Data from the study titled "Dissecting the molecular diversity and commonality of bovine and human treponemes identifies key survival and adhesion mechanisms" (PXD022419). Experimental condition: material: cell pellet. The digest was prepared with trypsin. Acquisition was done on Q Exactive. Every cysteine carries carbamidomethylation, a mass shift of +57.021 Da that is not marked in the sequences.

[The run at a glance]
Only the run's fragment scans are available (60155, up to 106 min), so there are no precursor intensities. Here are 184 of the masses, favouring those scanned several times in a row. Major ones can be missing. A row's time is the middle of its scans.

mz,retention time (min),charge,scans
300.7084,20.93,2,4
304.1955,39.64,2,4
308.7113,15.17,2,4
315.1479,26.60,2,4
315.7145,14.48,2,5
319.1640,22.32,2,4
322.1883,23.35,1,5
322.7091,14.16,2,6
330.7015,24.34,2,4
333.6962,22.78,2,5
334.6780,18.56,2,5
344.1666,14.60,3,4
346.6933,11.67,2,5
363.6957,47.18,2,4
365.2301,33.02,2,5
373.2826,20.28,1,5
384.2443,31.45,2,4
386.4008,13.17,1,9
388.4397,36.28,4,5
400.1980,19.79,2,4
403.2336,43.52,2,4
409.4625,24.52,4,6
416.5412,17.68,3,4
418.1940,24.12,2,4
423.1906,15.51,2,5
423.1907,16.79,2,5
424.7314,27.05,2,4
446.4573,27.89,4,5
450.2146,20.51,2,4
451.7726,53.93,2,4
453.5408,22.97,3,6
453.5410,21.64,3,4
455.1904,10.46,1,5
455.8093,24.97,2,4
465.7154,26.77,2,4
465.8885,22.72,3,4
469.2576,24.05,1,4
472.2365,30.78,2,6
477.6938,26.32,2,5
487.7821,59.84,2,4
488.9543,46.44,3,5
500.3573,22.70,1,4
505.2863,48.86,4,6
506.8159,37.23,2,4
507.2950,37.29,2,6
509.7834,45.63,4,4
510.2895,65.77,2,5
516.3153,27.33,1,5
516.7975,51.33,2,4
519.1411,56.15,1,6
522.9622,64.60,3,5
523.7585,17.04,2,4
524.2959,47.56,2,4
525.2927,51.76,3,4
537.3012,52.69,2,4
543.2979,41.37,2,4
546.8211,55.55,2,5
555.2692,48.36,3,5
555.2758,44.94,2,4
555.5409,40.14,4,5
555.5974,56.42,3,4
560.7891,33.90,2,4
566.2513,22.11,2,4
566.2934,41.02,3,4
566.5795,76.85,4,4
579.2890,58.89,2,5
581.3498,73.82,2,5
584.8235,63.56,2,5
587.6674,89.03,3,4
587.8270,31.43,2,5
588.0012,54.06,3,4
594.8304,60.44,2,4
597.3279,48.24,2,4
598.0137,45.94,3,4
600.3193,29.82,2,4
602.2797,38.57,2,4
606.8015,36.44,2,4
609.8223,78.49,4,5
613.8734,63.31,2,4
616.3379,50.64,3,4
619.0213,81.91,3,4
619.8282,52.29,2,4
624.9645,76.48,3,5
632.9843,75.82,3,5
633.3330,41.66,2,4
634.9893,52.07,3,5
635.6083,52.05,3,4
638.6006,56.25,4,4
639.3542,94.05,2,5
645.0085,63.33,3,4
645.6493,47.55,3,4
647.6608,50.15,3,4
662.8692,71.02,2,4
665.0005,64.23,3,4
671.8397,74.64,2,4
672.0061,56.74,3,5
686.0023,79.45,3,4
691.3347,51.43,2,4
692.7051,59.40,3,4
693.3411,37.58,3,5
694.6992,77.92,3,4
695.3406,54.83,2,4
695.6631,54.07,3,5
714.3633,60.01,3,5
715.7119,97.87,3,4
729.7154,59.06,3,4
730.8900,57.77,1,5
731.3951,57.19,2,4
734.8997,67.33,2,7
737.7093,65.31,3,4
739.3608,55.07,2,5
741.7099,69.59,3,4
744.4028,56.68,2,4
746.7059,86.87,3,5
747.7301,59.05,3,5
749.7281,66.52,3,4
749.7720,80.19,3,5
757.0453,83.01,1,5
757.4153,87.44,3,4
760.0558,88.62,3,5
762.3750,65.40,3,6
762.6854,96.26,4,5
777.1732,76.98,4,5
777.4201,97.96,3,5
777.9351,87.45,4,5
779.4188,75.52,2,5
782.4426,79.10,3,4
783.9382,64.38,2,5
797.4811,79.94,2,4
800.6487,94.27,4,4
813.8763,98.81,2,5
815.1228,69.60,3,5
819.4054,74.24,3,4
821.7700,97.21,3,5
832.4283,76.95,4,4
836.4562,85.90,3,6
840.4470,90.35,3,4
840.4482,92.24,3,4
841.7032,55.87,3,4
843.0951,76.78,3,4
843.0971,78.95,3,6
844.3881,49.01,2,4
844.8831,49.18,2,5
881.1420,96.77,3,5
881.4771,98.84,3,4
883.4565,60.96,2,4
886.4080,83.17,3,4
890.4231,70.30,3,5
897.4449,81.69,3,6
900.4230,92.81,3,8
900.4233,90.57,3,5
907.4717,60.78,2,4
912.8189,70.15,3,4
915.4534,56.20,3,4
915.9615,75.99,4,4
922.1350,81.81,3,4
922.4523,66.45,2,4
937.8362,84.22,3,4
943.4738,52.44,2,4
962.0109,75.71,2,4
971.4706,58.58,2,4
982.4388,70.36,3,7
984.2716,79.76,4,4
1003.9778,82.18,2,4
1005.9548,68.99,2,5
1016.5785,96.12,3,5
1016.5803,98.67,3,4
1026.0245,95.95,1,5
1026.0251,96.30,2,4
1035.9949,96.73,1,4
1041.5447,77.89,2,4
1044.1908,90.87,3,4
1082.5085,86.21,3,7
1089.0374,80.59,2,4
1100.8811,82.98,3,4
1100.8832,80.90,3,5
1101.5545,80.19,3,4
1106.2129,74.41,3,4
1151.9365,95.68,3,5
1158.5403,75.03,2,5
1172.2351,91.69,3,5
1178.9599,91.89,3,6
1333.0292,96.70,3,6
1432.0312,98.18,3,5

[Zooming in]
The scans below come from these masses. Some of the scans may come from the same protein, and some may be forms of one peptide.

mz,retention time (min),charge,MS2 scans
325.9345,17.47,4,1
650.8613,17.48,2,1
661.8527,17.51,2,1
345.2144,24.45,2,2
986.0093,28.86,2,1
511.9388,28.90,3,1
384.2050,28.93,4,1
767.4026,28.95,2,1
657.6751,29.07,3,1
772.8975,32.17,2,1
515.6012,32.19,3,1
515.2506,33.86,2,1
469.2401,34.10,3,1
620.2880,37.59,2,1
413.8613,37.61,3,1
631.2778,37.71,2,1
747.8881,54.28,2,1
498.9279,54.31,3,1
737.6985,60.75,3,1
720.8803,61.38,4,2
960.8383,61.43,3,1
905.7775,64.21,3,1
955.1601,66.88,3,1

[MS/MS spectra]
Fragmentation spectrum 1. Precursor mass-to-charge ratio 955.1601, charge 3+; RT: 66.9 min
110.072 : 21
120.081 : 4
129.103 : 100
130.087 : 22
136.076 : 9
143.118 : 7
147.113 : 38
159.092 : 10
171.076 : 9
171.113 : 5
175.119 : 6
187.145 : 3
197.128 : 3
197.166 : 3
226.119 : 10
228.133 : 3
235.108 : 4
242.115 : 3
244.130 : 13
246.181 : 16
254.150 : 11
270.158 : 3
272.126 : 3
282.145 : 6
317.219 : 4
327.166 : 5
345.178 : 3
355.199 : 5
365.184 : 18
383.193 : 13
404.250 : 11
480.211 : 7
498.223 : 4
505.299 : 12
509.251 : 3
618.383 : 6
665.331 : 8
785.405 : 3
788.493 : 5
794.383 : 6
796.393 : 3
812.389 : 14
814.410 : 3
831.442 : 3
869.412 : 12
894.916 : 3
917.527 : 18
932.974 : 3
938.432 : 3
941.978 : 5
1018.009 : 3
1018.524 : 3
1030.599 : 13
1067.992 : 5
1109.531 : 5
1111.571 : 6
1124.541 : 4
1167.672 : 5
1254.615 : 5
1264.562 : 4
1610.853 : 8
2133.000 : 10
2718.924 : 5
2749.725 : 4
Potential peptides: {"[-17.0265]-QGLTDKWGIGVDSNQNHLEGIITSAVK": 0.99}
Explained peaks: 110.072 is imm(H), 129.103 is y1-H2O, 130.087 is y1-NH3, 143.118 is int. GL-CO, 147.113 is y1, 159.092 is imm(W), 171.113 is int. GL, 228.133 is int. GIG, 244.130 is int. DK, 246.181 is y2, 254.150 is a3, 272.126 is int. GVD, 282.145 is b3, 317.219 is y3, 327.166 is int. TDK-H2O, 345.178 is int. TDK, 355.199 is a4, 365.184 is b4-H2O, 383.193 is b4, 404.250 is y4, 480.211 is b5-H2O, 498.223 is b5, 505.299 is y5, 618.383 is y6, 788.493 is y8, 794.383 is b7-H2O, 812.389 is b7, 869.412 is b8, 917.527 is y9, 932.974 is y18-NH3²⁺, 1167.672 is y11, 1610.853 is y15, 2133.000 is b20

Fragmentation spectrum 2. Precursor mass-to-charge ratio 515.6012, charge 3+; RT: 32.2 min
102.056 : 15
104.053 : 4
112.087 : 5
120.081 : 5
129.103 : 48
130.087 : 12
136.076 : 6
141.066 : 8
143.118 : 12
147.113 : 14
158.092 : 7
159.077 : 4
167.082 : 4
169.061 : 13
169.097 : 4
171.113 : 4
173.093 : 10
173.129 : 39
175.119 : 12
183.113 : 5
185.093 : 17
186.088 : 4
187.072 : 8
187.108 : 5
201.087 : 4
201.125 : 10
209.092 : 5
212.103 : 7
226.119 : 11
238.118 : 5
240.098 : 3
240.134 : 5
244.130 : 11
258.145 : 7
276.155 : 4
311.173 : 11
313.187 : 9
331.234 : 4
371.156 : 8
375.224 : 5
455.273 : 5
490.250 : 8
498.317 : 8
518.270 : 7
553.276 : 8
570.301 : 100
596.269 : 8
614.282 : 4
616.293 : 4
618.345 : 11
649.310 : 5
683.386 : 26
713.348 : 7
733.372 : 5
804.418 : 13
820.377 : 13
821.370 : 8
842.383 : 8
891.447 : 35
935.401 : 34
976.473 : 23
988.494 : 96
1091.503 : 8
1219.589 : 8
Potential peptides: {"EGAVSLPSADKDVEK": 0.99}
Explained peaks: 102.056 is a1, 129.103 is y1-H2O, 130.087 is y1-NH3, 147.113 is y1, 159.077 is a2, 169.061 is b2-H2O, 187.072 is b2, 240.098 is b3-H2O, 258.145 is y2-H2O, 276.155 is y2, 371.156 is int. PSAD, 375.224 is y3, 490.250 is y4, 614.282 is int. PSADKD, 618.345 is y5, 733.372 is y6, 804.418 is y7, 891.447 is y8, 988.494 is y9

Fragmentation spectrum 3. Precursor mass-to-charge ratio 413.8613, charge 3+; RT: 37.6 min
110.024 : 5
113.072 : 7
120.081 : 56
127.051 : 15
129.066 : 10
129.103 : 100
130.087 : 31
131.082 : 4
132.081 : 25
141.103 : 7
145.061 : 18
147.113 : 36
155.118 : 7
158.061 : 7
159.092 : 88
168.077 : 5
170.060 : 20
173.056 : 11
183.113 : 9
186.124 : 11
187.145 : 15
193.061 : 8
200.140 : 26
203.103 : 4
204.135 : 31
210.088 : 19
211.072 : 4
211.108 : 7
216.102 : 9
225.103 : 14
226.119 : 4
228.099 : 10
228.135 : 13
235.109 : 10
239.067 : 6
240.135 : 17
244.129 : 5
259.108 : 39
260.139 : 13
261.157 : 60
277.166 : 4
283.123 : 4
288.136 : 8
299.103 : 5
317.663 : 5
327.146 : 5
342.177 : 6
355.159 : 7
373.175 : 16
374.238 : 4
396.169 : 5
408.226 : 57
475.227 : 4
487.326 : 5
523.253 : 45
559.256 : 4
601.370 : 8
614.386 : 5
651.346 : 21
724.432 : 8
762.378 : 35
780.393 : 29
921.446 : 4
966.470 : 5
Potential peptides: {"DGTWEKDFGGK": 0.99}
Explained peaks: 120.081 is imm(F), 129.103 is y1-H2O, 130.087 is y1-NH3, 131.082 is y3²⁺, 145.061 is a2, 147.113 is y1, 159.092 is imm(W), 173.056 is b2, 186.124 is y2-H2O, 204.135 is y2, 244.129 is y3-NH3, 260.139 is int. TW-CO, 261.157 is y3, 288.136 is int. TW, 317.663 is y6-NH3²⁺, 373.175 is int. EKD, 408.226 is y4, 475.227 is y8-NH3²⁺, 523.253 is y5, 559.256 is int. WEKD, 651.346 is y6, 762.378 is y7-H2O, 780.393 is y7, 966.470 is y8

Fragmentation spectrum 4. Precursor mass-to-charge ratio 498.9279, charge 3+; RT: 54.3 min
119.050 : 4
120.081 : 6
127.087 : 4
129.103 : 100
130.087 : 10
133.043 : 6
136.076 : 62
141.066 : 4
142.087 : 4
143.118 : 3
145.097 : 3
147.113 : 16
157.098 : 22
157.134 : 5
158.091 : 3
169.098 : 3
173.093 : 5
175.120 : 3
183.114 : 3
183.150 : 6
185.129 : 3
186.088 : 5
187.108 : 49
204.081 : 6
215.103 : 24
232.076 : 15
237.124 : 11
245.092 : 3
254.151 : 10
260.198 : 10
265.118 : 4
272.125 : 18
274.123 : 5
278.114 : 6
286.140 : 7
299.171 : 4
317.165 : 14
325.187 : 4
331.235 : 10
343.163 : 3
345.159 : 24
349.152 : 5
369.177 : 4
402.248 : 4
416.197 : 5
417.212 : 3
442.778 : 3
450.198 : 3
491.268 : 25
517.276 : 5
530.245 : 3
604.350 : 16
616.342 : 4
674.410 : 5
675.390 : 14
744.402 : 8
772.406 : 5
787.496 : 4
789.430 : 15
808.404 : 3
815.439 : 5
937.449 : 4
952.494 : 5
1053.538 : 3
Potential peptides: {"GVDVATYNALCAIK": 0.99}
Explained peaks: 129.103 is a2, 130.087 is y1-NH3, 133.043 is imm(C(cam)), 136.076 is imm(Y), 145.097 is int. AT-CO, 147.113 is y1, 157.098 is b2, 157.134 is int. AL-CO, 158.091 is int. NA-CO, 173.093 is int. AT, 185.129 is int. AL, 186.088 is int. NA, 187.108 is int. VD-CO, 204.081 is int. CA-CO, 215.103 is int. VD, 232.076 is int. CA, 237.124 is int. TY-CO, 260.198 is y2, 265.118 is int. TY, 272.125 is b3, 274.123 is int. LC, 278.114 is int. YN, 286.140 is int. DVA, 299.171 is int. NAL, 331.235 is y3, 345.159 is int. ALC, 349.152 is int. YNA, 416.197 is int. ALCA, 450.198 is int. ATYN, 491.268 is y4, 604.350 is y5, 675.390 is y6, 772.406 is y7-NH3, 789.430 is y7, 952.494 is y8, 1053.538 is y9

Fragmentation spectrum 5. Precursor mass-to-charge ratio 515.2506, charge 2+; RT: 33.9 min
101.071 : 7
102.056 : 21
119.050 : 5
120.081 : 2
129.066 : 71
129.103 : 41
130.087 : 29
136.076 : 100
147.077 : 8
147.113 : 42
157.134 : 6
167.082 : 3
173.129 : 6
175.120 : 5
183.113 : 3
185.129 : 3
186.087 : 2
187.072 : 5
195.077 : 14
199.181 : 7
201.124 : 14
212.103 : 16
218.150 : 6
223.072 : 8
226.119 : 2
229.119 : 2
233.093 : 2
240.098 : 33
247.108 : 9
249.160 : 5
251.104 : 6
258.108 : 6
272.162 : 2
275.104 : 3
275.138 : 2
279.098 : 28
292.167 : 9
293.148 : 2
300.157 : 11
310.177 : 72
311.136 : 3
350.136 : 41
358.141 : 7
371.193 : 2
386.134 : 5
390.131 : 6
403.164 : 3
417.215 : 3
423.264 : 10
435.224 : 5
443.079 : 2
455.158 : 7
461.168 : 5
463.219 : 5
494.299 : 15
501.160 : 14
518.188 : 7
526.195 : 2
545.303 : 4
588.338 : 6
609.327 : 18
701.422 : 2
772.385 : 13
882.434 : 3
Potential peptides: {"EQYDAIYK": 0.99}
Explained peaks: 101.071 is imm(Q), 102.056 is a1, 129.103 is y1-H2O, 130.087 is y1-NH3, 136.076 is imm(Y), 147.113 is y1, 157.134 is int. AI-CO, 185.129 is int. AI, 187.072 is int. DA, 240.098 is b2-H2O, 251.104 is int. YD-CO, 258.108 is b2, 279.098 is int. YD, 292.167 is y2-H2O, 293.148 is y2-NH3, 300.157 is int. DAI, 310.177 is y2, 350.136 is int. YDA, 403.164 is b3-H2O, 423.264 is y3, 463.219 is int. YDAI, 494.299 is y4, 518.188 is b4-H2O, 609.327 is y5, 772.385 is y6, 882.434 is y7-H2O

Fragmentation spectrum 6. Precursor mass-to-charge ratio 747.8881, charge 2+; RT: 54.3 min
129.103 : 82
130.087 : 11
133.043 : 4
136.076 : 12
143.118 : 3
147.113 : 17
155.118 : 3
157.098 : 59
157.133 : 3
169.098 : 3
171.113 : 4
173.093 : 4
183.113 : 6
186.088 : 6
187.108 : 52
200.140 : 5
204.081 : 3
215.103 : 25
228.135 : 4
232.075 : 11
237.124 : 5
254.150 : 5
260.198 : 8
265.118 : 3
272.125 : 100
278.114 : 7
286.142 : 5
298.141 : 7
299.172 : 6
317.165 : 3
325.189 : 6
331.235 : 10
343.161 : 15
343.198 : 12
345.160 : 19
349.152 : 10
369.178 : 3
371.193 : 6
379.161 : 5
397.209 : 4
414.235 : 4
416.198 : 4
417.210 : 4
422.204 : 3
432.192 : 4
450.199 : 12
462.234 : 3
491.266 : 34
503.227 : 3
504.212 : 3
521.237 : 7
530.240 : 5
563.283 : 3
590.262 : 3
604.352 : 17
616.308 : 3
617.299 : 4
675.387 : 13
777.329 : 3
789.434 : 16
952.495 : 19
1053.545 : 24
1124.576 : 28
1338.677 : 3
Same neutral mass as scan 4, at another charge and at about the same time. Recurring here: scan 4's y2, y3, y4, y5, y6, y7, y8 and y9.
Potential peptides: {"GVDVATYNALCAIK": 0.99}
Explained peaks: 129.103 is a2, 130.087 is y1-NH3, 133.043 is imm(C(cam)), 136.076 is imm(Y), 143.118 is int. VA-CO, 147.113 is y1, 157.098 is b2, 171.113 is int. VA, 173.093 is int. AT, 186.088 is int. NA, 187.108 is int. VD-CO, 204.081 is int. CA-CO, 215.103 is int. VD, 232.075 is int. CA, 237.124 is int. TY-CO, 260.198 is y2, 265.118 is int. TY, 272.125 is b3, 278.114 is int. YN, 286.142 is int. DVA, 299.172 is int. NAL, 331.235 is y3, 343.198 is a4, 345.160 is int. ALC, 349.152 is int. YNA, 371.193 is b4, 379.161 is int. TYN, 416.198 is int. ALCA, 450.199 is int. ATYN, 462.234 is int. YNAL, 491.266 is y4, 604.352 is y5, 675.387 is y6, 789.434 is y7, 952.495 is y8, 1053.545 is y9, 1124.576 is y10, 1338.677 is y12

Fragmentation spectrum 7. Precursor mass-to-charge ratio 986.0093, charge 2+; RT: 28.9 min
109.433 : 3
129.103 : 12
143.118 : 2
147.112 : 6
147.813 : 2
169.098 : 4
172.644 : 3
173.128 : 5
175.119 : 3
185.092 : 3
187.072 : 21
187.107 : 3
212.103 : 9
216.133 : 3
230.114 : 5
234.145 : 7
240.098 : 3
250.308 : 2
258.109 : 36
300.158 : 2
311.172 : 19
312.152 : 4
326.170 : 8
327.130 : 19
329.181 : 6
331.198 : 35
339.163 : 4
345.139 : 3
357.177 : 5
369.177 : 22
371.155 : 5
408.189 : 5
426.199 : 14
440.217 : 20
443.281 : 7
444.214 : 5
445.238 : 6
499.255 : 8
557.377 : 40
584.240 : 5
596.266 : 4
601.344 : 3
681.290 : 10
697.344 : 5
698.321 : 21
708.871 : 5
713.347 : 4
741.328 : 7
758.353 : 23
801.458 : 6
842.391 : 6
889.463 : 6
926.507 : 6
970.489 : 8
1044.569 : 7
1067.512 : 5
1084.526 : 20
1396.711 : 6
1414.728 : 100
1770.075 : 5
Compared with scan 2, the neutral mass is about 426.22 Da heavier. The peaks in common include scan 2's b2 and y1. Shifted by that mass: scan 2's y5 to 1044.569 (y9 here), y9 to 1414.728 (y13 here).
Potential peptides: {"EGAVSLPSADKDVEKNPSK": 0.99}
Explained peaks: 129.103 is y1-H2O, 147.112 is y1, 169.098 is int. VS-H2O, 185.092 is int. PS, 187.072 is b2, 187.107 is int. VS, 212.103 is int. NP, 216.133 is y2-H2O, 230.114 is a3, 234.145 is y2, 240.098 is b3-H2O, 258.109 is b3, 329.181 is a4, 331.198 is y3, 339.163 is b4-H2O, 357.177 is b4, 371.155 is int. PSAD, 426.199 is b5-H2O, 444.214 is b5, 445.238 is y4, 499.255 is int. PSADK, 1044.569 is y9, 1396.711 is y13-H2O, 1414.728 is y13

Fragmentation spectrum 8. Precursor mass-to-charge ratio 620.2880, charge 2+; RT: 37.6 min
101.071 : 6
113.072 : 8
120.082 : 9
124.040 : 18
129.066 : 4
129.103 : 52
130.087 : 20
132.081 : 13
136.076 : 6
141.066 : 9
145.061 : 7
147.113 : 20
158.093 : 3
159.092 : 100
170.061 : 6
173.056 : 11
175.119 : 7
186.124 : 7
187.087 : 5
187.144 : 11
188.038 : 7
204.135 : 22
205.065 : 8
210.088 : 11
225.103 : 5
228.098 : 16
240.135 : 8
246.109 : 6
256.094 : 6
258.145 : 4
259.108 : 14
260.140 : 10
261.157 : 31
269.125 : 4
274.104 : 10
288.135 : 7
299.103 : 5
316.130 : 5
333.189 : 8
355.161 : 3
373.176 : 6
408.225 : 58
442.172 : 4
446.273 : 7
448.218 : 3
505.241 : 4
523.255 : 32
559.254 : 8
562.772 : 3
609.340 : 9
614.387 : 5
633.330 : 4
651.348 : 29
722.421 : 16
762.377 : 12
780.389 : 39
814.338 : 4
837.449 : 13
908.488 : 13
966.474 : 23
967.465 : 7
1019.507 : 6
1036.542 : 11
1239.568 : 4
The same neutral mass as scan 3, at another charge and at about the same time. Recurring here: scan 3's y1, y2, y3, y4, y5, y6, y7 and y8.
Potential peptides: {"DGTWEKDFGGK": 0.99}
Explained peaks: 120.082 is imm(F), 129.103 is y1-H2O, 130.087 is y1-NH3, 145.061 is a2, 147.113 is y1, 159.092 is imm(W), 173.056 is b2, 186.124 is y2-H2O, 204.135 is y2, 240.135 is int. EK-H2O, 246.109 is a3, 256.094 is b3-H2O, 258.145 is int. EK, 260.140 is int. TW-CO, 261.157 is y3, 274.104 is b3, 288.135 is int. TW, 316.130 is int. WE, 355.161 is int. EKD-H2O, 373.176 is int. EKD, 408.225 is y4, 442.172 is b4-H2O, 448.218 is int. KDFG, 505.241 is y5-H2O, 523.255 is y5, 559.254 is int. WEKD, 562.772 is y10²⁺, 651.348 is y6, 762.377 is y7-H2O, 780.389 is y7, 814.338 is b7-H2O, 966.474 is y8, 1239.568 is prec

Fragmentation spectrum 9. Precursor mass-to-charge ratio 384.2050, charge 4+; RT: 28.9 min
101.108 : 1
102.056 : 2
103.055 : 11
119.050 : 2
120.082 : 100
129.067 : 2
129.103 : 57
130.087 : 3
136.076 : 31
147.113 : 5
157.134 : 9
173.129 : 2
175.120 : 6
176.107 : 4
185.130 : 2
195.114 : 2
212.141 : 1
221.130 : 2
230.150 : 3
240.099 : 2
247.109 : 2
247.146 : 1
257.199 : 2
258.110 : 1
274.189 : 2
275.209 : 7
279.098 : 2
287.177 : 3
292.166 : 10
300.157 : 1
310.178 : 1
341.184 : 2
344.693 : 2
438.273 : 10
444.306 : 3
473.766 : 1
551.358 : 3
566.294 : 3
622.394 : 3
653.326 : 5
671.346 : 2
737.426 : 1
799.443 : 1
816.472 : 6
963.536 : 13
Potential peptides: {"FTKEQYDAIYKK": 0.99}
Explained peaks: 101.108 is imm(K), 102.056 is imm(E), 120.082 is imm(F), 129.103 is y1-H2O, 130.087 is y1-NH3, 136.076 is imm(Y), 147.113 is y1, 157.134 is int. AI-CO, 185.130 is int. AI, 212.141 is int. TK-H2O, 221.130 is a2, 230.150 is int. TK, 240.099 is int. EQ-H2O, 257.199 is y2-H2O, 258.110 is int. EQ, 275.209 is y2, 279.098 is int. YD, 292.166 is int. YK, 300.157 is int. DAI, 438.273 is y3, 551.358 is y4, 622.394 is y5, 737.426 is y6

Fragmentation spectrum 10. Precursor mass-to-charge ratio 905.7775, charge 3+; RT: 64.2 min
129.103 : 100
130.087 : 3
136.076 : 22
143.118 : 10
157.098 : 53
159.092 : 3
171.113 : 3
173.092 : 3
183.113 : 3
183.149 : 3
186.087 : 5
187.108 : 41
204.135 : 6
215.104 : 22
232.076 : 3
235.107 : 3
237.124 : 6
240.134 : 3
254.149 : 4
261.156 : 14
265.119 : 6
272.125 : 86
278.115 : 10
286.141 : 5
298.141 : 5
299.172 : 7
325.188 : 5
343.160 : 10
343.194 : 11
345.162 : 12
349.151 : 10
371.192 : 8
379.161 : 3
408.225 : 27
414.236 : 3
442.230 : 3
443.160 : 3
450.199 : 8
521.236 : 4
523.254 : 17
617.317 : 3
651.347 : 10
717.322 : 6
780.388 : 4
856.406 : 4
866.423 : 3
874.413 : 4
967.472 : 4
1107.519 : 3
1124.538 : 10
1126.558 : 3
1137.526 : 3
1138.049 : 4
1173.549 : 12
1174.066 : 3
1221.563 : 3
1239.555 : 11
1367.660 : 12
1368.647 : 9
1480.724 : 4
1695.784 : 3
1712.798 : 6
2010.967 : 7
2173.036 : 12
Against scan 4, the neutral mass is about 1220.55 Da heavier. Recurring here: scan 4's b2 and b3. Shifted by that mass: that scan's y1 to 1367.660 (y12 here), y8 to 2173.036 (y19 here).
Potential peptides: {"GVDVATYNALCAIKDGTWEKDFGGK": 0.99}
Explained peaks: 129.103 is a2, 130.087 is y1-NH3, 136.076 is imm(Y), 143.118 is int. VA-CO, 157.098 is b2, 159.092 is imm(W), 171.113 is int. VA, 173.092 is int. AT, 186.087 is int. NA, 187.108 is y2-NH3, 204.135 is y2, 215.104 is int. VD, 232.076 is int. CA, 237.124 is int. TY-CO, 261.156 is y3, 265.119 is int. TY, 272.125 is b3, 278.115 is int. YN, 286.141 is int. DVA, 299.172 is int. NAL, 345.162 is int. ALC, 349.151 is int. YNA, 371.192 is b4, 379.161 is int. TYN, 408.225 is y4, 414.236 is a5, 442.230 is b5, 450.199 is int. ATYN, 523.254 is y5, 651.347 is y6, 780.388 is y7, 856.406 is y15²⁺, 866.423 is b17-H2O²⁺, 1107.519 is y10-NH3, 1124.538 is y10, 1221.563 is y11-H2O, 1239.555 is y11, 1367.660 is y12, 2173.036 is y19

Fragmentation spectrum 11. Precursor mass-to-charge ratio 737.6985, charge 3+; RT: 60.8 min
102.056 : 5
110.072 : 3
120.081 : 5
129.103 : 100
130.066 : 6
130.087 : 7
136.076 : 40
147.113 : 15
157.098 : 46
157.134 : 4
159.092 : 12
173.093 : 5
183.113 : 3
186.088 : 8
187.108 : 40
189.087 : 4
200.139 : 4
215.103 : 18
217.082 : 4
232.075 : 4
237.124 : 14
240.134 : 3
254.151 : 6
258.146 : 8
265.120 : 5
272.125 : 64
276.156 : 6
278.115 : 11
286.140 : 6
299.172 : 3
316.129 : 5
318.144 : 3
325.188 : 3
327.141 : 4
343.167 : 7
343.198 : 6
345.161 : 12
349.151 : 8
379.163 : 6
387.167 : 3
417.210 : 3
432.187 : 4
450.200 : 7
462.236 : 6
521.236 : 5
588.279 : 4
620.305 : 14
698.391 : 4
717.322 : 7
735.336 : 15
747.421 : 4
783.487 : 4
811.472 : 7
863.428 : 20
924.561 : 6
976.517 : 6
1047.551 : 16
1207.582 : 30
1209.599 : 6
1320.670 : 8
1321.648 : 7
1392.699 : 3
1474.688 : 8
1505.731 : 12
Against scan 10, the neutral mass is about 504.24 Da lighter. Shared peaks include that scan's b2 and b3. Moved by the same mass: scan 10's y6 to 147.113 (y1 here), y7 to 276.156 (y2 here), y10 to 620.305 (y5 here), y12 to 863.428 (y7 here).
Potential peptides: {"GVDVATYNALCAIKDGTWEK": 0.99}
Explained peaks: 102.056 is imm(E), 129.103 is a2, 130.087 is y1-NH3, 136.076 is imm(Y), 147.113 is y1, 157.098 is b2, 159.092 is imm(W), 173.093 is int. AT, 186.088 is int. NA, 187.108 is int. VD-CO, 215.103 is int. VD, 232.075 is int. CA, 237.124 is int. TY-CO, 258.146 is y2-H2O, 265.120 is int. TY, 272.125 is b3, 276.156 is y2, 278.115 is int. YN, 286.140 is int. DVA, 299.172 is int. NAL, 316.129 is int. WE, 345.161 is int. ALC, 349.151 is int. YNA, 379.163 is int. TYN, 450.200 is int. ATYN, 462.236 is y3, 620.305 is y5, 717.322 is y6-H2O, 735.336 is y6, 863.428 is y7, 976.517 is y8, 1047.551 is y9, 1207.582 is y10, 1320.670 is y11

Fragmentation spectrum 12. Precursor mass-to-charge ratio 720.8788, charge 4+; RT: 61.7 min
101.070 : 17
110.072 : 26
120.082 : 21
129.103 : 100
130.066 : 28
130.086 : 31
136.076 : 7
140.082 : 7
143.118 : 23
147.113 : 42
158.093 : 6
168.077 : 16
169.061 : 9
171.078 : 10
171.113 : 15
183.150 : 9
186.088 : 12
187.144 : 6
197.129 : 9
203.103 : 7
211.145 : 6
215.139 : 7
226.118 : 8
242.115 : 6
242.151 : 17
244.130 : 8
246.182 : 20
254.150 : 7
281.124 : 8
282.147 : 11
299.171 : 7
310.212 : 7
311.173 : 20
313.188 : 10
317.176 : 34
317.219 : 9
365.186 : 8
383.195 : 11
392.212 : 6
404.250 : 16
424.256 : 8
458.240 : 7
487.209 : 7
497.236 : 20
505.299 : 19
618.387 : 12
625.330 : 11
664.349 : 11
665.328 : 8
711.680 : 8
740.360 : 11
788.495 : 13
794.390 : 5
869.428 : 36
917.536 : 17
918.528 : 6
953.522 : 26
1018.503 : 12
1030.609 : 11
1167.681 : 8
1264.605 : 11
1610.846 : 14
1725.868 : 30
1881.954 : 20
Against scan 1, the neutral mass is about 17.03 Da heavier. Shared peaks include that scan's y3, y4, y5, y6, y8, y9, y11 and y15. Shifted by that mass: scan 1's b3 to 299.171.
Potential peptides: {"QGLTDKWGIGVDSNQNHLEGIITSAVK": 0.99}
Explained peaks: 101.070 is a1, 110.072 is imm(H), 129.103 is y1-H2O, 130.086 is y1-NH3, 143.118 is int. GL-CO, 147.113 is y1, 158.093 is a2, 168.077 is b2-H2O, 169.061 is b2-NH3, 171.113 is int. GL, 186.088 is b2, 187.144 is int. LT-CO, 197.129 is int. LT-H2O, 215.139 is int. LT, 244.130 is int. DK, 246.182 is y2, 282.147 is b3-NH3, 299.171 is b3, 317.219 is y3, 383.195 is b4-NH3, 404.250 is y4, 497.236 is b5-H2O, 505.299 is y5, 618.387 is y6, 625.330 is b6-H2O, 788.495 is y8, 869.428 is b8-NH3, 917.536 is y9, 1030.609 is y10, 1167.681 is y11, 1610.846 is y15, 1725.868 is y16, 1881.954 is y18

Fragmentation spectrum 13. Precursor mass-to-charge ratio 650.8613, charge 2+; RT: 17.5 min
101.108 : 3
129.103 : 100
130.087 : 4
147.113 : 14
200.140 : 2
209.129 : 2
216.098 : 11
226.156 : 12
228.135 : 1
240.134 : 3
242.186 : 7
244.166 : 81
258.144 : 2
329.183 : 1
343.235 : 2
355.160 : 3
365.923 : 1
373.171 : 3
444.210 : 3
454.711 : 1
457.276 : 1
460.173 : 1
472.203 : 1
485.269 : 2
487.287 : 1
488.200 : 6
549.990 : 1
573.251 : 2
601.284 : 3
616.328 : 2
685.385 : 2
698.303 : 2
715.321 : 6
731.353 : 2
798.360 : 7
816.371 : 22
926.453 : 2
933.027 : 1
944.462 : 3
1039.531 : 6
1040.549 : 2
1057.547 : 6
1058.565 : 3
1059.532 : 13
Potential peptides: {"IKTNIDEKDPK": 0.99}
Explained peaks: 101.108 is imm(K), 129.103 is y1-H2O, 130.087 is y1-NH3, 147.113 is y1, 200.140 is int. NI-CO, 216.098 is int. TN, 226.156 is y2-H2O, 228.135 is int. NI, 240.134 is int. EK-H2O, 242.186 is b2, 244.166 is y2, 258.144 is int. EK, 329.183 is int. TNI, 343.235 is b3, 355.160 is int. DEK-H2O, 373.171 is int. DEK, 444.210 is int. TNID, 457.276 is b4, 472.203 is int. NIDE, 487.287 is y4, 488.200 is int. DEKD, 616.328 is y5, 685.385 is b6, 731.353 is y6, 1039.531 is b9-H2O, 1057.547 is b9, 1059.532 is y9

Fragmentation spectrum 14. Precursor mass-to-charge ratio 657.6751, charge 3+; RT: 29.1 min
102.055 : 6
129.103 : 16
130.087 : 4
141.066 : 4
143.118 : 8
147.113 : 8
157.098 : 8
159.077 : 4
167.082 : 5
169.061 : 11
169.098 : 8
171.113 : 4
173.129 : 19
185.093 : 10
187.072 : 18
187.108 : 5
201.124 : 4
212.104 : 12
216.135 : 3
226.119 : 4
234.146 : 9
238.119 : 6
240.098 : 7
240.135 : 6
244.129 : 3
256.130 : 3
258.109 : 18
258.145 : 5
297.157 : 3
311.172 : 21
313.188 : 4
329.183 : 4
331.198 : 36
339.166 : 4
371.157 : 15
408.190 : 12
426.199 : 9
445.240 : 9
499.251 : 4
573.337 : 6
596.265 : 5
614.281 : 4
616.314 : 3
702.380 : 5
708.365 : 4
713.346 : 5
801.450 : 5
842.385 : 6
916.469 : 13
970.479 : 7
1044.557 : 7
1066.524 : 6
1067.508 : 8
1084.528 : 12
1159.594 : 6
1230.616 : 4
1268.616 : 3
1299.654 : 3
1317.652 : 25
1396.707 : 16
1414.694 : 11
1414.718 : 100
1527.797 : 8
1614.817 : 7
Same neutral mass as scan 7, in a different charge state and at about the same time. The peaks in common include that scan's b2, b3, y1, y2, y3, y4, y9 and y13.
Potential peptides: {"EGAVSLPSADKDVEKNPSK": 0.99}
Explained peaks: 102.055 is a1, 129.103 is y1-H2O, 130.087 is y1-NH3, 143.118 is int. AV-CO, 147.113 is y1, 157.098 is y3-H2O²⁺, 159.077 is a2, 167.082 is int. PS-H2O, 169.061 is b2-H2O, 169.098 is int. VS-H2O, 171.113 is int. AV, 173.129 is int. SL-CO, 185.093 is int. PS, 187.072 is b2, 187.108 is int. VS, 201.124 is int. SL, 212.104 is int. NP, 216.135 is y2-H2O, 234.146 is y2, 238.119 is int. PSA-H2O, 240.098 is b3-H2O, 240.135 is int. EK-H2O, 244.129 is int. DK, 256.130 is int. PSA, 258.109 is b3, 258.145 is int. EK, 313.188 is y3-H2O, 331.198 is y3, 339.166 is b4-H2O, 371.157 is int. PSAD, 426.199 is b5-H2O, 445.240 is y4, 499.251 is int. PSADK, 573.337 is y5, 614.281 is int. PSADKD, 702.380 is y6, 801.450 is y7, 916.469 is y8, 1044.557 is y9, 1159.594 is y10, 1230.616 is y11, 1299.654 is y12-H2O, 1317.652 is y12, 1396.707 is y13-H2O, 1414.718 is y13, 1527.797 is y14, 1614.817 is y15

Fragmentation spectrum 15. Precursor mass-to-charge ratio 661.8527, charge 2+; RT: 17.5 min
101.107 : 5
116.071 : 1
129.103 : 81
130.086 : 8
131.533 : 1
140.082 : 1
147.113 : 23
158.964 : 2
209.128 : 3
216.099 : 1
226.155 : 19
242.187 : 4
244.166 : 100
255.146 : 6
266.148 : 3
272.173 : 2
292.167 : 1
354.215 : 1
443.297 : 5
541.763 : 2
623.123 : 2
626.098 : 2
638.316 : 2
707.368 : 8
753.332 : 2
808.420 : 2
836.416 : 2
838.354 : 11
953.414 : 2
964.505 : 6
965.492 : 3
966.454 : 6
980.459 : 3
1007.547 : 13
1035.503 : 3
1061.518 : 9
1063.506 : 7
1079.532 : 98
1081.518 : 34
Relative to scan 13, this peptide measures about 21.98 Da heavier. Recurring here: scan 13's b2, y1 and y2. Moved by the same mass: scan 13's b9 to 1079.532, y5 to 638.316, y6 to 753.332, y9 to 1081.518.
Potential peptides: {"IKTNIDEKDPK with a sodium ion in place of a proton (+21.982 Da); the site is not settled": 0.90}
Explained peaks: 101.107 is imm(K), 129.103 is y1-H2O, 130.086 is y1-NH3, 147.113 is y1, 216.099 is int. TN, 226.155 is y2-H2O, 242.187 is b2, 244.166 is y2, 638.316 is y5, 753.332 is y6, 808.420 is a7, 836.416 is b7, 964.505 is b8, 980.459 is y8, 1061.518 is b9-H2O, 1063.506 is y9-H2O, 1079.532 is b9, 1081.518 is y9

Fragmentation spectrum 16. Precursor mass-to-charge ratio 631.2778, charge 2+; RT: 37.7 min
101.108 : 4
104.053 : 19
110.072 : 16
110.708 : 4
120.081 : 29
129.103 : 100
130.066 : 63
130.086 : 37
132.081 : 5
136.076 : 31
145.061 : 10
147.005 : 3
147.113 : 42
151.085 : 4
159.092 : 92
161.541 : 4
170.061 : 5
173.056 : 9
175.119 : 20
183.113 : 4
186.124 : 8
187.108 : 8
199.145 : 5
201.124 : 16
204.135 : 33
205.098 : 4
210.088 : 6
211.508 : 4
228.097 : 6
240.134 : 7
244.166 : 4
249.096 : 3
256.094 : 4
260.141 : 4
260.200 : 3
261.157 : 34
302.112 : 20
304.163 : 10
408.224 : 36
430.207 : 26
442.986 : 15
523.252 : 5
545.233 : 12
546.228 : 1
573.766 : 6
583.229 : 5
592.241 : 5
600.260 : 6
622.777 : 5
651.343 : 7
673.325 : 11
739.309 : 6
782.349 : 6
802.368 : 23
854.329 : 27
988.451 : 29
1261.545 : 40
Compared with scan 3, this peptide measures about 21.98 Da heavier. Recurring here: scan 3's b2, y1, y2, y3, y4, y5 and y6. Shifted by that mass: that scan's y7 to 802.368, y8 to 988.451.
Potential peptides: {"DGTWEKDFGGK plus a sodium ion in place of a proton (+21.982 Da), site not determined": 0.90}
Explained peaks: 101.108 is imm(K), 120.081 is imm(F), 129.103 is y1-H2O, 130.086 is y1-NH3, 145.061 is a2, 147.113 is y1, 159.092 is imm(W), 173.056 is b2, 186.124 is y2-H2O, 187.108 is y2-NH3, 204.135 is y2, 205.098 is int. FG, 256.094 is b3-H2O, 261.157 is y3, 408.224 is y4, 523.252 is y5, 573.766 is y10²⁺, 651.343 is y6, 739.309 is b6, 802.368 is y7, 854.329 is b7, 988.451 is y8, 1261.545 is prec

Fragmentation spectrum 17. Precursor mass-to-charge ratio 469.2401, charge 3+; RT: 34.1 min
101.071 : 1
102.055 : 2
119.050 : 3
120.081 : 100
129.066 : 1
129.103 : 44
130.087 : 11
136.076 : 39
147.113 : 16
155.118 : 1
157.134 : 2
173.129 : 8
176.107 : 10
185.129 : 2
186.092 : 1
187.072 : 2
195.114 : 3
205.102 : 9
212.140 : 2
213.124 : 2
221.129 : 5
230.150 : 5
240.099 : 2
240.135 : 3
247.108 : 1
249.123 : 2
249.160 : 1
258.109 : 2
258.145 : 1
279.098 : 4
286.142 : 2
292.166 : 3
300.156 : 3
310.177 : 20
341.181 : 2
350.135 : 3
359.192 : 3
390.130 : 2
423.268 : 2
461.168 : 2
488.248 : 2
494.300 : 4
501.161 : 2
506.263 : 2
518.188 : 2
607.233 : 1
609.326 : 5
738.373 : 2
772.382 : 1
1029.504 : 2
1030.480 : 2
Relative to scan 9, this peptide measures about 128.09 Da lighter. The peaks in common include that scan's y1. Shifted by that mass: scan 9's y3 to 310.177 (y2 here), y4 to 423.268 (y3 here), y5 to 494.300 (y4 here), y6 to 609.326 (y5 here).
Potential peptides: {"FTKEQYDAIYK": 0.99}
Explained peaks: 101.071 is imm(Q), 102.055 is imm(E), 120.081 is imm(F), 129.103 is y1-H2O, 130.087 is y1-NH3, 136.076 is imm(Y), 147.113 is y1, 157.134 is int. AI-CO, 185.129 is int. AI, 187.072 is int. DA, 212.140 is int. TK-H2O, 221.129 is a2, 230.150 is int. TK, 240.099 is int. EQ-H2O, 240.135 is int. KE-H2O, 249.123 is b2, 258.109 is int. EQ, 258.145 is int. KE, 279.098 is int. YD, 292.166 is y2-H2O, 300.156 is int. DAI, 310.177 is y2, 341.181 is int. TKE-H2O, 350.135 is int. YDA, 359.192 is int. TKE, 423.268 is y3, 488.248 is b4-H2O, 494.300 is y4, 506.263 is b4, 609.326 is y5, 772.382 is y6, 1029.504 is y8

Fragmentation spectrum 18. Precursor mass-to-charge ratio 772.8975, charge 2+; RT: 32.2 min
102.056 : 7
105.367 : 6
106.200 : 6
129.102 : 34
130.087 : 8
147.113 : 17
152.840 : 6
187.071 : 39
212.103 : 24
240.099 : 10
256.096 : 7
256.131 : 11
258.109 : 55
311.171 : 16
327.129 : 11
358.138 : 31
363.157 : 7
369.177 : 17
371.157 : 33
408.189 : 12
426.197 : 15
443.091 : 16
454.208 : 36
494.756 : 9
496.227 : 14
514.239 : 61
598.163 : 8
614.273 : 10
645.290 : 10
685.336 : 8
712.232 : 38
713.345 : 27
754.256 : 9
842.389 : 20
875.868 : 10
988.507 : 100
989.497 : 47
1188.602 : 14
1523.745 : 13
The same neutral mass as scan 2, in a different charge state and at about the same time. The peaks in common include that scan's b2, y1 and y9.
Potential peptides: {"EGAVSLPSADKDVEK": 0.90}
Explained peaks: 102.056 is a1, 129.102 is y1-H2O, 130.087 is y1-NH3, 147.113 is y1, 187.071 is b2, 240.099 is b3-H2O, 256.131 is int. PSA, 258.109 is b3, 371.157 is int. PSAD, 426.197 is b5-H2O, 494.756 is y9²⁺, 988.507 is y9, 1188.602 is y11

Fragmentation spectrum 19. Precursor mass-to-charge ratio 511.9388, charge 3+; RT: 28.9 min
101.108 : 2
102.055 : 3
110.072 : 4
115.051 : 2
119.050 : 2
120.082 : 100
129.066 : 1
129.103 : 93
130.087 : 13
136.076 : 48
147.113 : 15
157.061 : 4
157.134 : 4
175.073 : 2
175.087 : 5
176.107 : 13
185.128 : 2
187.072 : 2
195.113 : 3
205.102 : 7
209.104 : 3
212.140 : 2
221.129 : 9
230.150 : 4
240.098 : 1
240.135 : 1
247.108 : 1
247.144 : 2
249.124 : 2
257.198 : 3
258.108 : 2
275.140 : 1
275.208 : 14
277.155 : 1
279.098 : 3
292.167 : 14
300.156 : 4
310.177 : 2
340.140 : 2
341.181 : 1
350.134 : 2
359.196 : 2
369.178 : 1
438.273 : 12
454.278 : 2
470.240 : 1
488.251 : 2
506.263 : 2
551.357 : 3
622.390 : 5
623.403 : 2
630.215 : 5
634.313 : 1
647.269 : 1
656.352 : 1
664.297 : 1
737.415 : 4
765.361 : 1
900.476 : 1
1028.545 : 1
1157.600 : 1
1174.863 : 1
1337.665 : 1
The same neutral mass as scan 9, at another charge and at about the same time. The peaks in common include scan 9's y1, y2, y3, y4, y5 and y6.
Potential peptides: {"FTKEQYDAIYKK": 0.99}
Explained peaks: 101.108 is imm(K), 102.055 is imm(E), 120.082 is imm(F), 129.103 is y1-H2O, 130.087 is y1-NH3, 136.076 is imm(Y), 147.113 is y1, 157.134 is int. AI-CO, 185.128 is int. AI, 187.072 is int. DA, 212.140 is int. TK-H2O, 221.129 is a2, 230.150 is int. TK, 240.098 is int. EQ-H2O, 249.124 is b2, 257.198 is y2-H2O, 258.108 is int. EQ, 275.208 is y2, 277.155 is int. IY, 279.098 is int. YD, 292.167 is int. YK, 300.156 is int. DAI, 341.181 is int. TKE-H2O, 350.134 is int. YDA, 359.196 is int. TKE, 438.273 is y3, 488.251 is b4-H2O, 506.263 is b4, 551.357 is y4, 622.390 is y5, 634.313 is b5, 737.415 is y6, 900.476 is y7, 1028.545 is y8, 1157.600 is y9

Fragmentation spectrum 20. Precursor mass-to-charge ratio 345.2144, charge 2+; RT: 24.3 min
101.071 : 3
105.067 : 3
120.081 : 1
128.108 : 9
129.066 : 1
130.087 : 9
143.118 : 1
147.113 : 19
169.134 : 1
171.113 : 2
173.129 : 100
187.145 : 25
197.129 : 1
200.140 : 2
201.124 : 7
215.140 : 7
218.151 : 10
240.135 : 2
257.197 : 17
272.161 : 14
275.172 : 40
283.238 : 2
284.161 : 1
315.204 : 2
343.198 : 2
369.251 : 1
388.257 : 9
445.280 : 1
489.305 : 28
Potential peptides: {"SITIGAK": 0.98}
Explained peaks: 101.071 is int. GA-CO, 129.066 is int. GA, 130.087 is y1-NH3, 143.118 is int. IG-CO, 147.113 is y1, 171.113 is int. IG, 173.129 is a2, 187.145 is int. IT-CO, 197.129 is int. IT-H2O, 200.140 is y2-H2O, 201.124 is b2, 215.140 is int. IT, 218.151 is y2, 272.161 is int. TIG, 275.172 is y3, 284.161 is b3-H2O, 343.198 is int. TIGA, 388.257 is y4, 489.305 is y5

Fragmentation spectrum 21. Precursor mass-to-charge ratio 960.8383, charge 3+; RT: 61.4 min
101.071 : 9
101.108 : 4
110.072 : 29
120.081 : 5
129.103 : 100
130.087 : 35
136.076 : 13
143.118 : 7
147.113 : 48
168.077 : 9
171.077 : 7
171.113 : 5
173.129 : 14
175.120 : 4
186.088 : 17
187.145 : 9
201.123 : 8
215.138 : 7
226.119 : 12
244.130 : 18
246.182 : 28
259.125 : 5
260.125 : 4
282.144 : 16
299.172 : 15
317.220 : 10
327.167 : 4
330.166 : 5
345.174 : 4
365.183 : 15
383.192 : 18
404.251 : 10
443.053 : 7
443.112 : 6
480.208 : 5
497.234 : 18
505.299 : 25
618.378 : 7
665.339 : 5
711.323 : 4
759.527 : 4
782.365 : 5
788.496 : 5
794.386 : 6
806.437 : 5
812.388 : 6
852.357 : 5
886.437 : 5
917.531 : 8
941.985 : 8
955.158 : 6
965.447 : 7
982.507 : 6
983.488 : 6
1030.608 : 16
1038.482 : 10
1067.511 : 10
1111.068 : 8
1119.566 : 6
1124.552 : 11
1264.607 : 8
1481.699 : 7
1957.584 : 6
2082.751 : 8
The same neutral mass as scan 12, in a different charge state and at about the same time. Shared peaks include that scan's y2, y3, y4, y5, y6, y8, y9 and y10.
Potential peptides: {"QGLTDKWGIGVDSNQNHLEGIITSAVK": 0.99}
Explained peaks: 101.071 is a1, 101.108 is imm(K), 110.072 is imm(H), 129.103 is y1-H2O, 130.087 is y1-NH3, 143.118 is int. GL-CO, 147.113 is y1, 168.077 is b2-H2O, 171.113 is int. GL, 186.088 is b2, 187.145 is int. LT-CO, 215.138 is int. LT, 244.130 is int. DK, 246.182 is y2, 260.125 is int. TSA, 282.144 is b3-NH3, 299.172 is b3, 317.220 is y3, 330.166 is int. LTD, 383.192 is b4-NH3, 404.251 is y4, 497.234 is b5-H2O, 505.299 is y5, 618.378 is y6, 788.496 is y8, 812.388 is b7-NH3, 886.437 is b8, 917.531 is y9, 955.158 is prec-NH3³⁺, 982.507 is b9-NH3, 1030.608 is y10, 1038.482 is b19-NH3²⁺, 1111.068 is y21-NH3²⁺

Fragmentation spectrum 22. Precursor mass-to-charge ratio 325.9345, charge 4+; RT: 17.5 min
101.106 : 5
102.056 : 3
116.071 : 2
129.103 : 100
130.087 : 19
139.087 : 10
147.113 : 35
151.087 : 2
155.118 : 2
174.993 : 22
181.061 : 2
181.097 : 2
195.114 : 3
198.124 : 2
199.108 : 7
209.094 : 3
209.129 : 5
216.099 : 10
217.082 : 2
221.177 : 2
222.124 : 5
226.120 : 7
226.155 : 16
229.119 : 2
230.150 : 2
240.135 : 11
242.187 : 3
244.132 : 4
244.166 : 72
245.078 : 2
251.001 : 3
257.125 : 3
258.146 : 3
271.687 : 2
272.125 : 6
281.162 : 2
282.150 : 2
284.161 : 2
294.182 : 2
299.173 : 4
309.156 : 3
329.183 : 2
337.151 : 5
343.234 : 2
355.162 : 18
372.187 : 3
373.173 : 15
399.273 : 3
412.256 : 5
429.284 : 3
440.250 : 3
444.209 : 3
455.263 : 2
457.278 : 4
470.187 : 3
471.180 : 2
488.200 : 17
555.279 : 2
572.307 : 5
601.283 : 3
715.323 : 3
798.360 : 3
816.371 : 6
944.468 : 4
Same neutral mass as scan 13, in a different charge state and at about the same time. Recurring here: scan 13's b2, b3, b4, y1 and y2.
Potential peptides: {"IKTNIDEKDPK": 0.98}
Explained peaks: 102.056 is imm(E), 129.103 is y1-H2O, 130.087 is y1-NH3, 147.113 is y1, 226.155 is y2-H2O, 242.187 is b2, 244.166 is y2, 282.150 is y7³⁺, 329.183 is int. TNI, 343.234 is b3, 355.162 is int. DEK-H2O, 373.173 is int. DEK, 429.284 is a4, 440.250 is b4-NH3, 444.209 is int. TNID, 457.278 is b4, 488.200 is int. DEKD

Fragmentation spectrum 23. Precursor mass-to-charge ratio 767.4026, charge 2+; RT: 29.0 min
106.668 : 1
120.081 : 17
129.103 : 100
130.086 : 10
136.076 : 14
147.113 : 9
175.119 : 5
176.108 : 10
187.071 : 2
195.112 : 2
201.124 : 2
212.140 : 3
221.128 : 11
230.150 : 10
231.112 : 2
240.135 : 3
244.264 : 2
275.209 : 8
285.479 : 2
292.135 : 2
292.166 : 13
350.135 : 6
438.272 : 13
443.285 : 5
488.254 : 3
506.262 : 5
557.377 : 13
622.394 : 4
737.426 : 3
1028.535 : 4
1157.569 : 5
Same neutral mass as scan 9, at another charge and at about the same time. Shared peaks include that scan's y1, y2, y3, y5 and y6.
Potential peptides: {"FTKEQYDAIYKK": 0.99}
Explained peaks: 120.081 is imm(F), 129.103 is y1-H2O, 130.086 is y1-NH3, 136.076 is imm(Y), 147.113 is y1, 221.128 is a2, 231.112 is b2-H2O, 275.209 is y2, 350.135 is int. YDA, 438.272 is y3, 488.254 is b4-H2O, 506.262 is b4, 622.394 is y5, 737.426 is y6, 1028.535 is y8

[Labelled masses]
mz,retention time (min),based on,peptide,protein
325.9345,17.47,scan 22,IKTNIDEKDPK,BMP family ABC transporter substrate-binding protein (A0AAE6M7N3)
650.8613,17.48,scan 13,IKTNIDEKDPK,BMP family ABC transporter substrate-binding protein (A0AAE6M7N3)
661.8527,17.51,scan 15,IKTNIDEKDPK + a sodium ion in place of a proton (+21.982 Da) (site open),BMP family ABC transporter substrate-binding protein (A0AAE6M7N3)
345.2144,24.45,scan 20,SITIGAK,BMP family ABC transporter substrate-binding protein (A0AAE6M7N3)
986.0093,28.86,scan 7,EGAVSLPSADKDVEKNPSK,BMP family ABC transporter substrate-binding protein (A0AAE6M7N3)
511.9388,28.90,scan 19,FTKEQYDAIYKK,BMP family ABC transporter substrate-binding protein (A0AAE6M7N3)
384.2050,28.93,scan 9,FTKEQYDAIYKK,BMP family ABC transporter substrate-binding protein (A0AAE6M7N3)
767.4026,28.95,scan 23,FTKEQYDAIYKK,BMP family ABC transporter substrate-binding protein (A0AAE6M7N3)
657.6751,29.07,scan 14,EGAVSLPSADKDVEKNPSK,BMP family ABC transporter substrate-binding protein (A0AAE6M7N3)
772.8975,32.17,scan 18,EGAVSLPSADKDVEK,BMP family ABC transporter substrate-binding protein (A0AAE6M7N3)
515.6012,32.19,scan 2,EGAVSLPSADKDVEK,BMP family ABC transporter substrate-binding protein (A0AAE6M7N3)
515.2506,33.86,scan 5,EQYDAIYK,BMP family ABC transporter substrate-binding protein (A0AAE6M7N3)
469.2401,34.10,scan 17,FTKEQYDAIYK,BMP family ABC transporter substrate-binding protein (A0AAE6M7N3)
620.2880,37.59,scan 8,DGTWEKDFGGK,BMP family ABC transporter substrate-binding protein (A0AAE6M7N3)
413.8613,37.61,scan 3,DGTWEKDFGGK,BMP family ABC transporter substrate-binding protein (A0AAE6M7N3)
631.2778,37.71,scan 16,"DGTWEKDFGGK plus a sodium ion in place of a proton (+21.982 Da), site not determined",BMP family ABC transporter substrate-binding protein (A0AAE6M7N3)
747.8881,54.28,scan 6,GVDVATYNALCAIK,BMP family ABC transporter substrate-binding protein (A0AAE6M7N3)
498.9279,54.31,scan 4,GVDVATYNALCAIK,BMP family ABC transporter substrate-binding protein (A0AAE6M7N3)
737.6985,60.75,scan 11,GVDVATYNALCAIKDGTWEK,BMP family ABC transporter substrate-binding protein (A0AAE6M7N3)
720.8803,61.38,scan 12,QGLTDKWGIGVDSNQNHLEGIITSAVK,BMP family ABC transporter substrate-binding protein (A0AAE6M7N3)
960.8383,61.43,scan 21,QGLTDKWGIGVDSNQNHLEGIITSAVK,BMP family ABC transporter substrate-binding protein (A0AAE6M7N3)
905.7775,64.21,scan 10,GVDVATYNALCAIKDGTWEKDFGGK,BMP family ABC transporter substrate-binding protein (A0AAE6M7N3)
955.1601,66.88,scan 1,[-17.0265]-QGLTDKWGIGVDSNQNHLEGIITSAVK,BMP family ABC transporter substrate-binding protein (A0AAE6M7N3)

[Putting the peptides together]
- Scans 1, 2, 3, 4, 5, 6, 7, 8, 9, 10, 11, 12, 13, 14, 15, 16, 17, 18, 19, 20, 21, 22 and 23: 12 peptides of BMP family ABC transporter substrate-binding protein (FUT82_12460, A0AAE6M7N3, Treponema phagedenis). These scans cover residues 251-328, 332-343 and 351-361 of its 383 residues.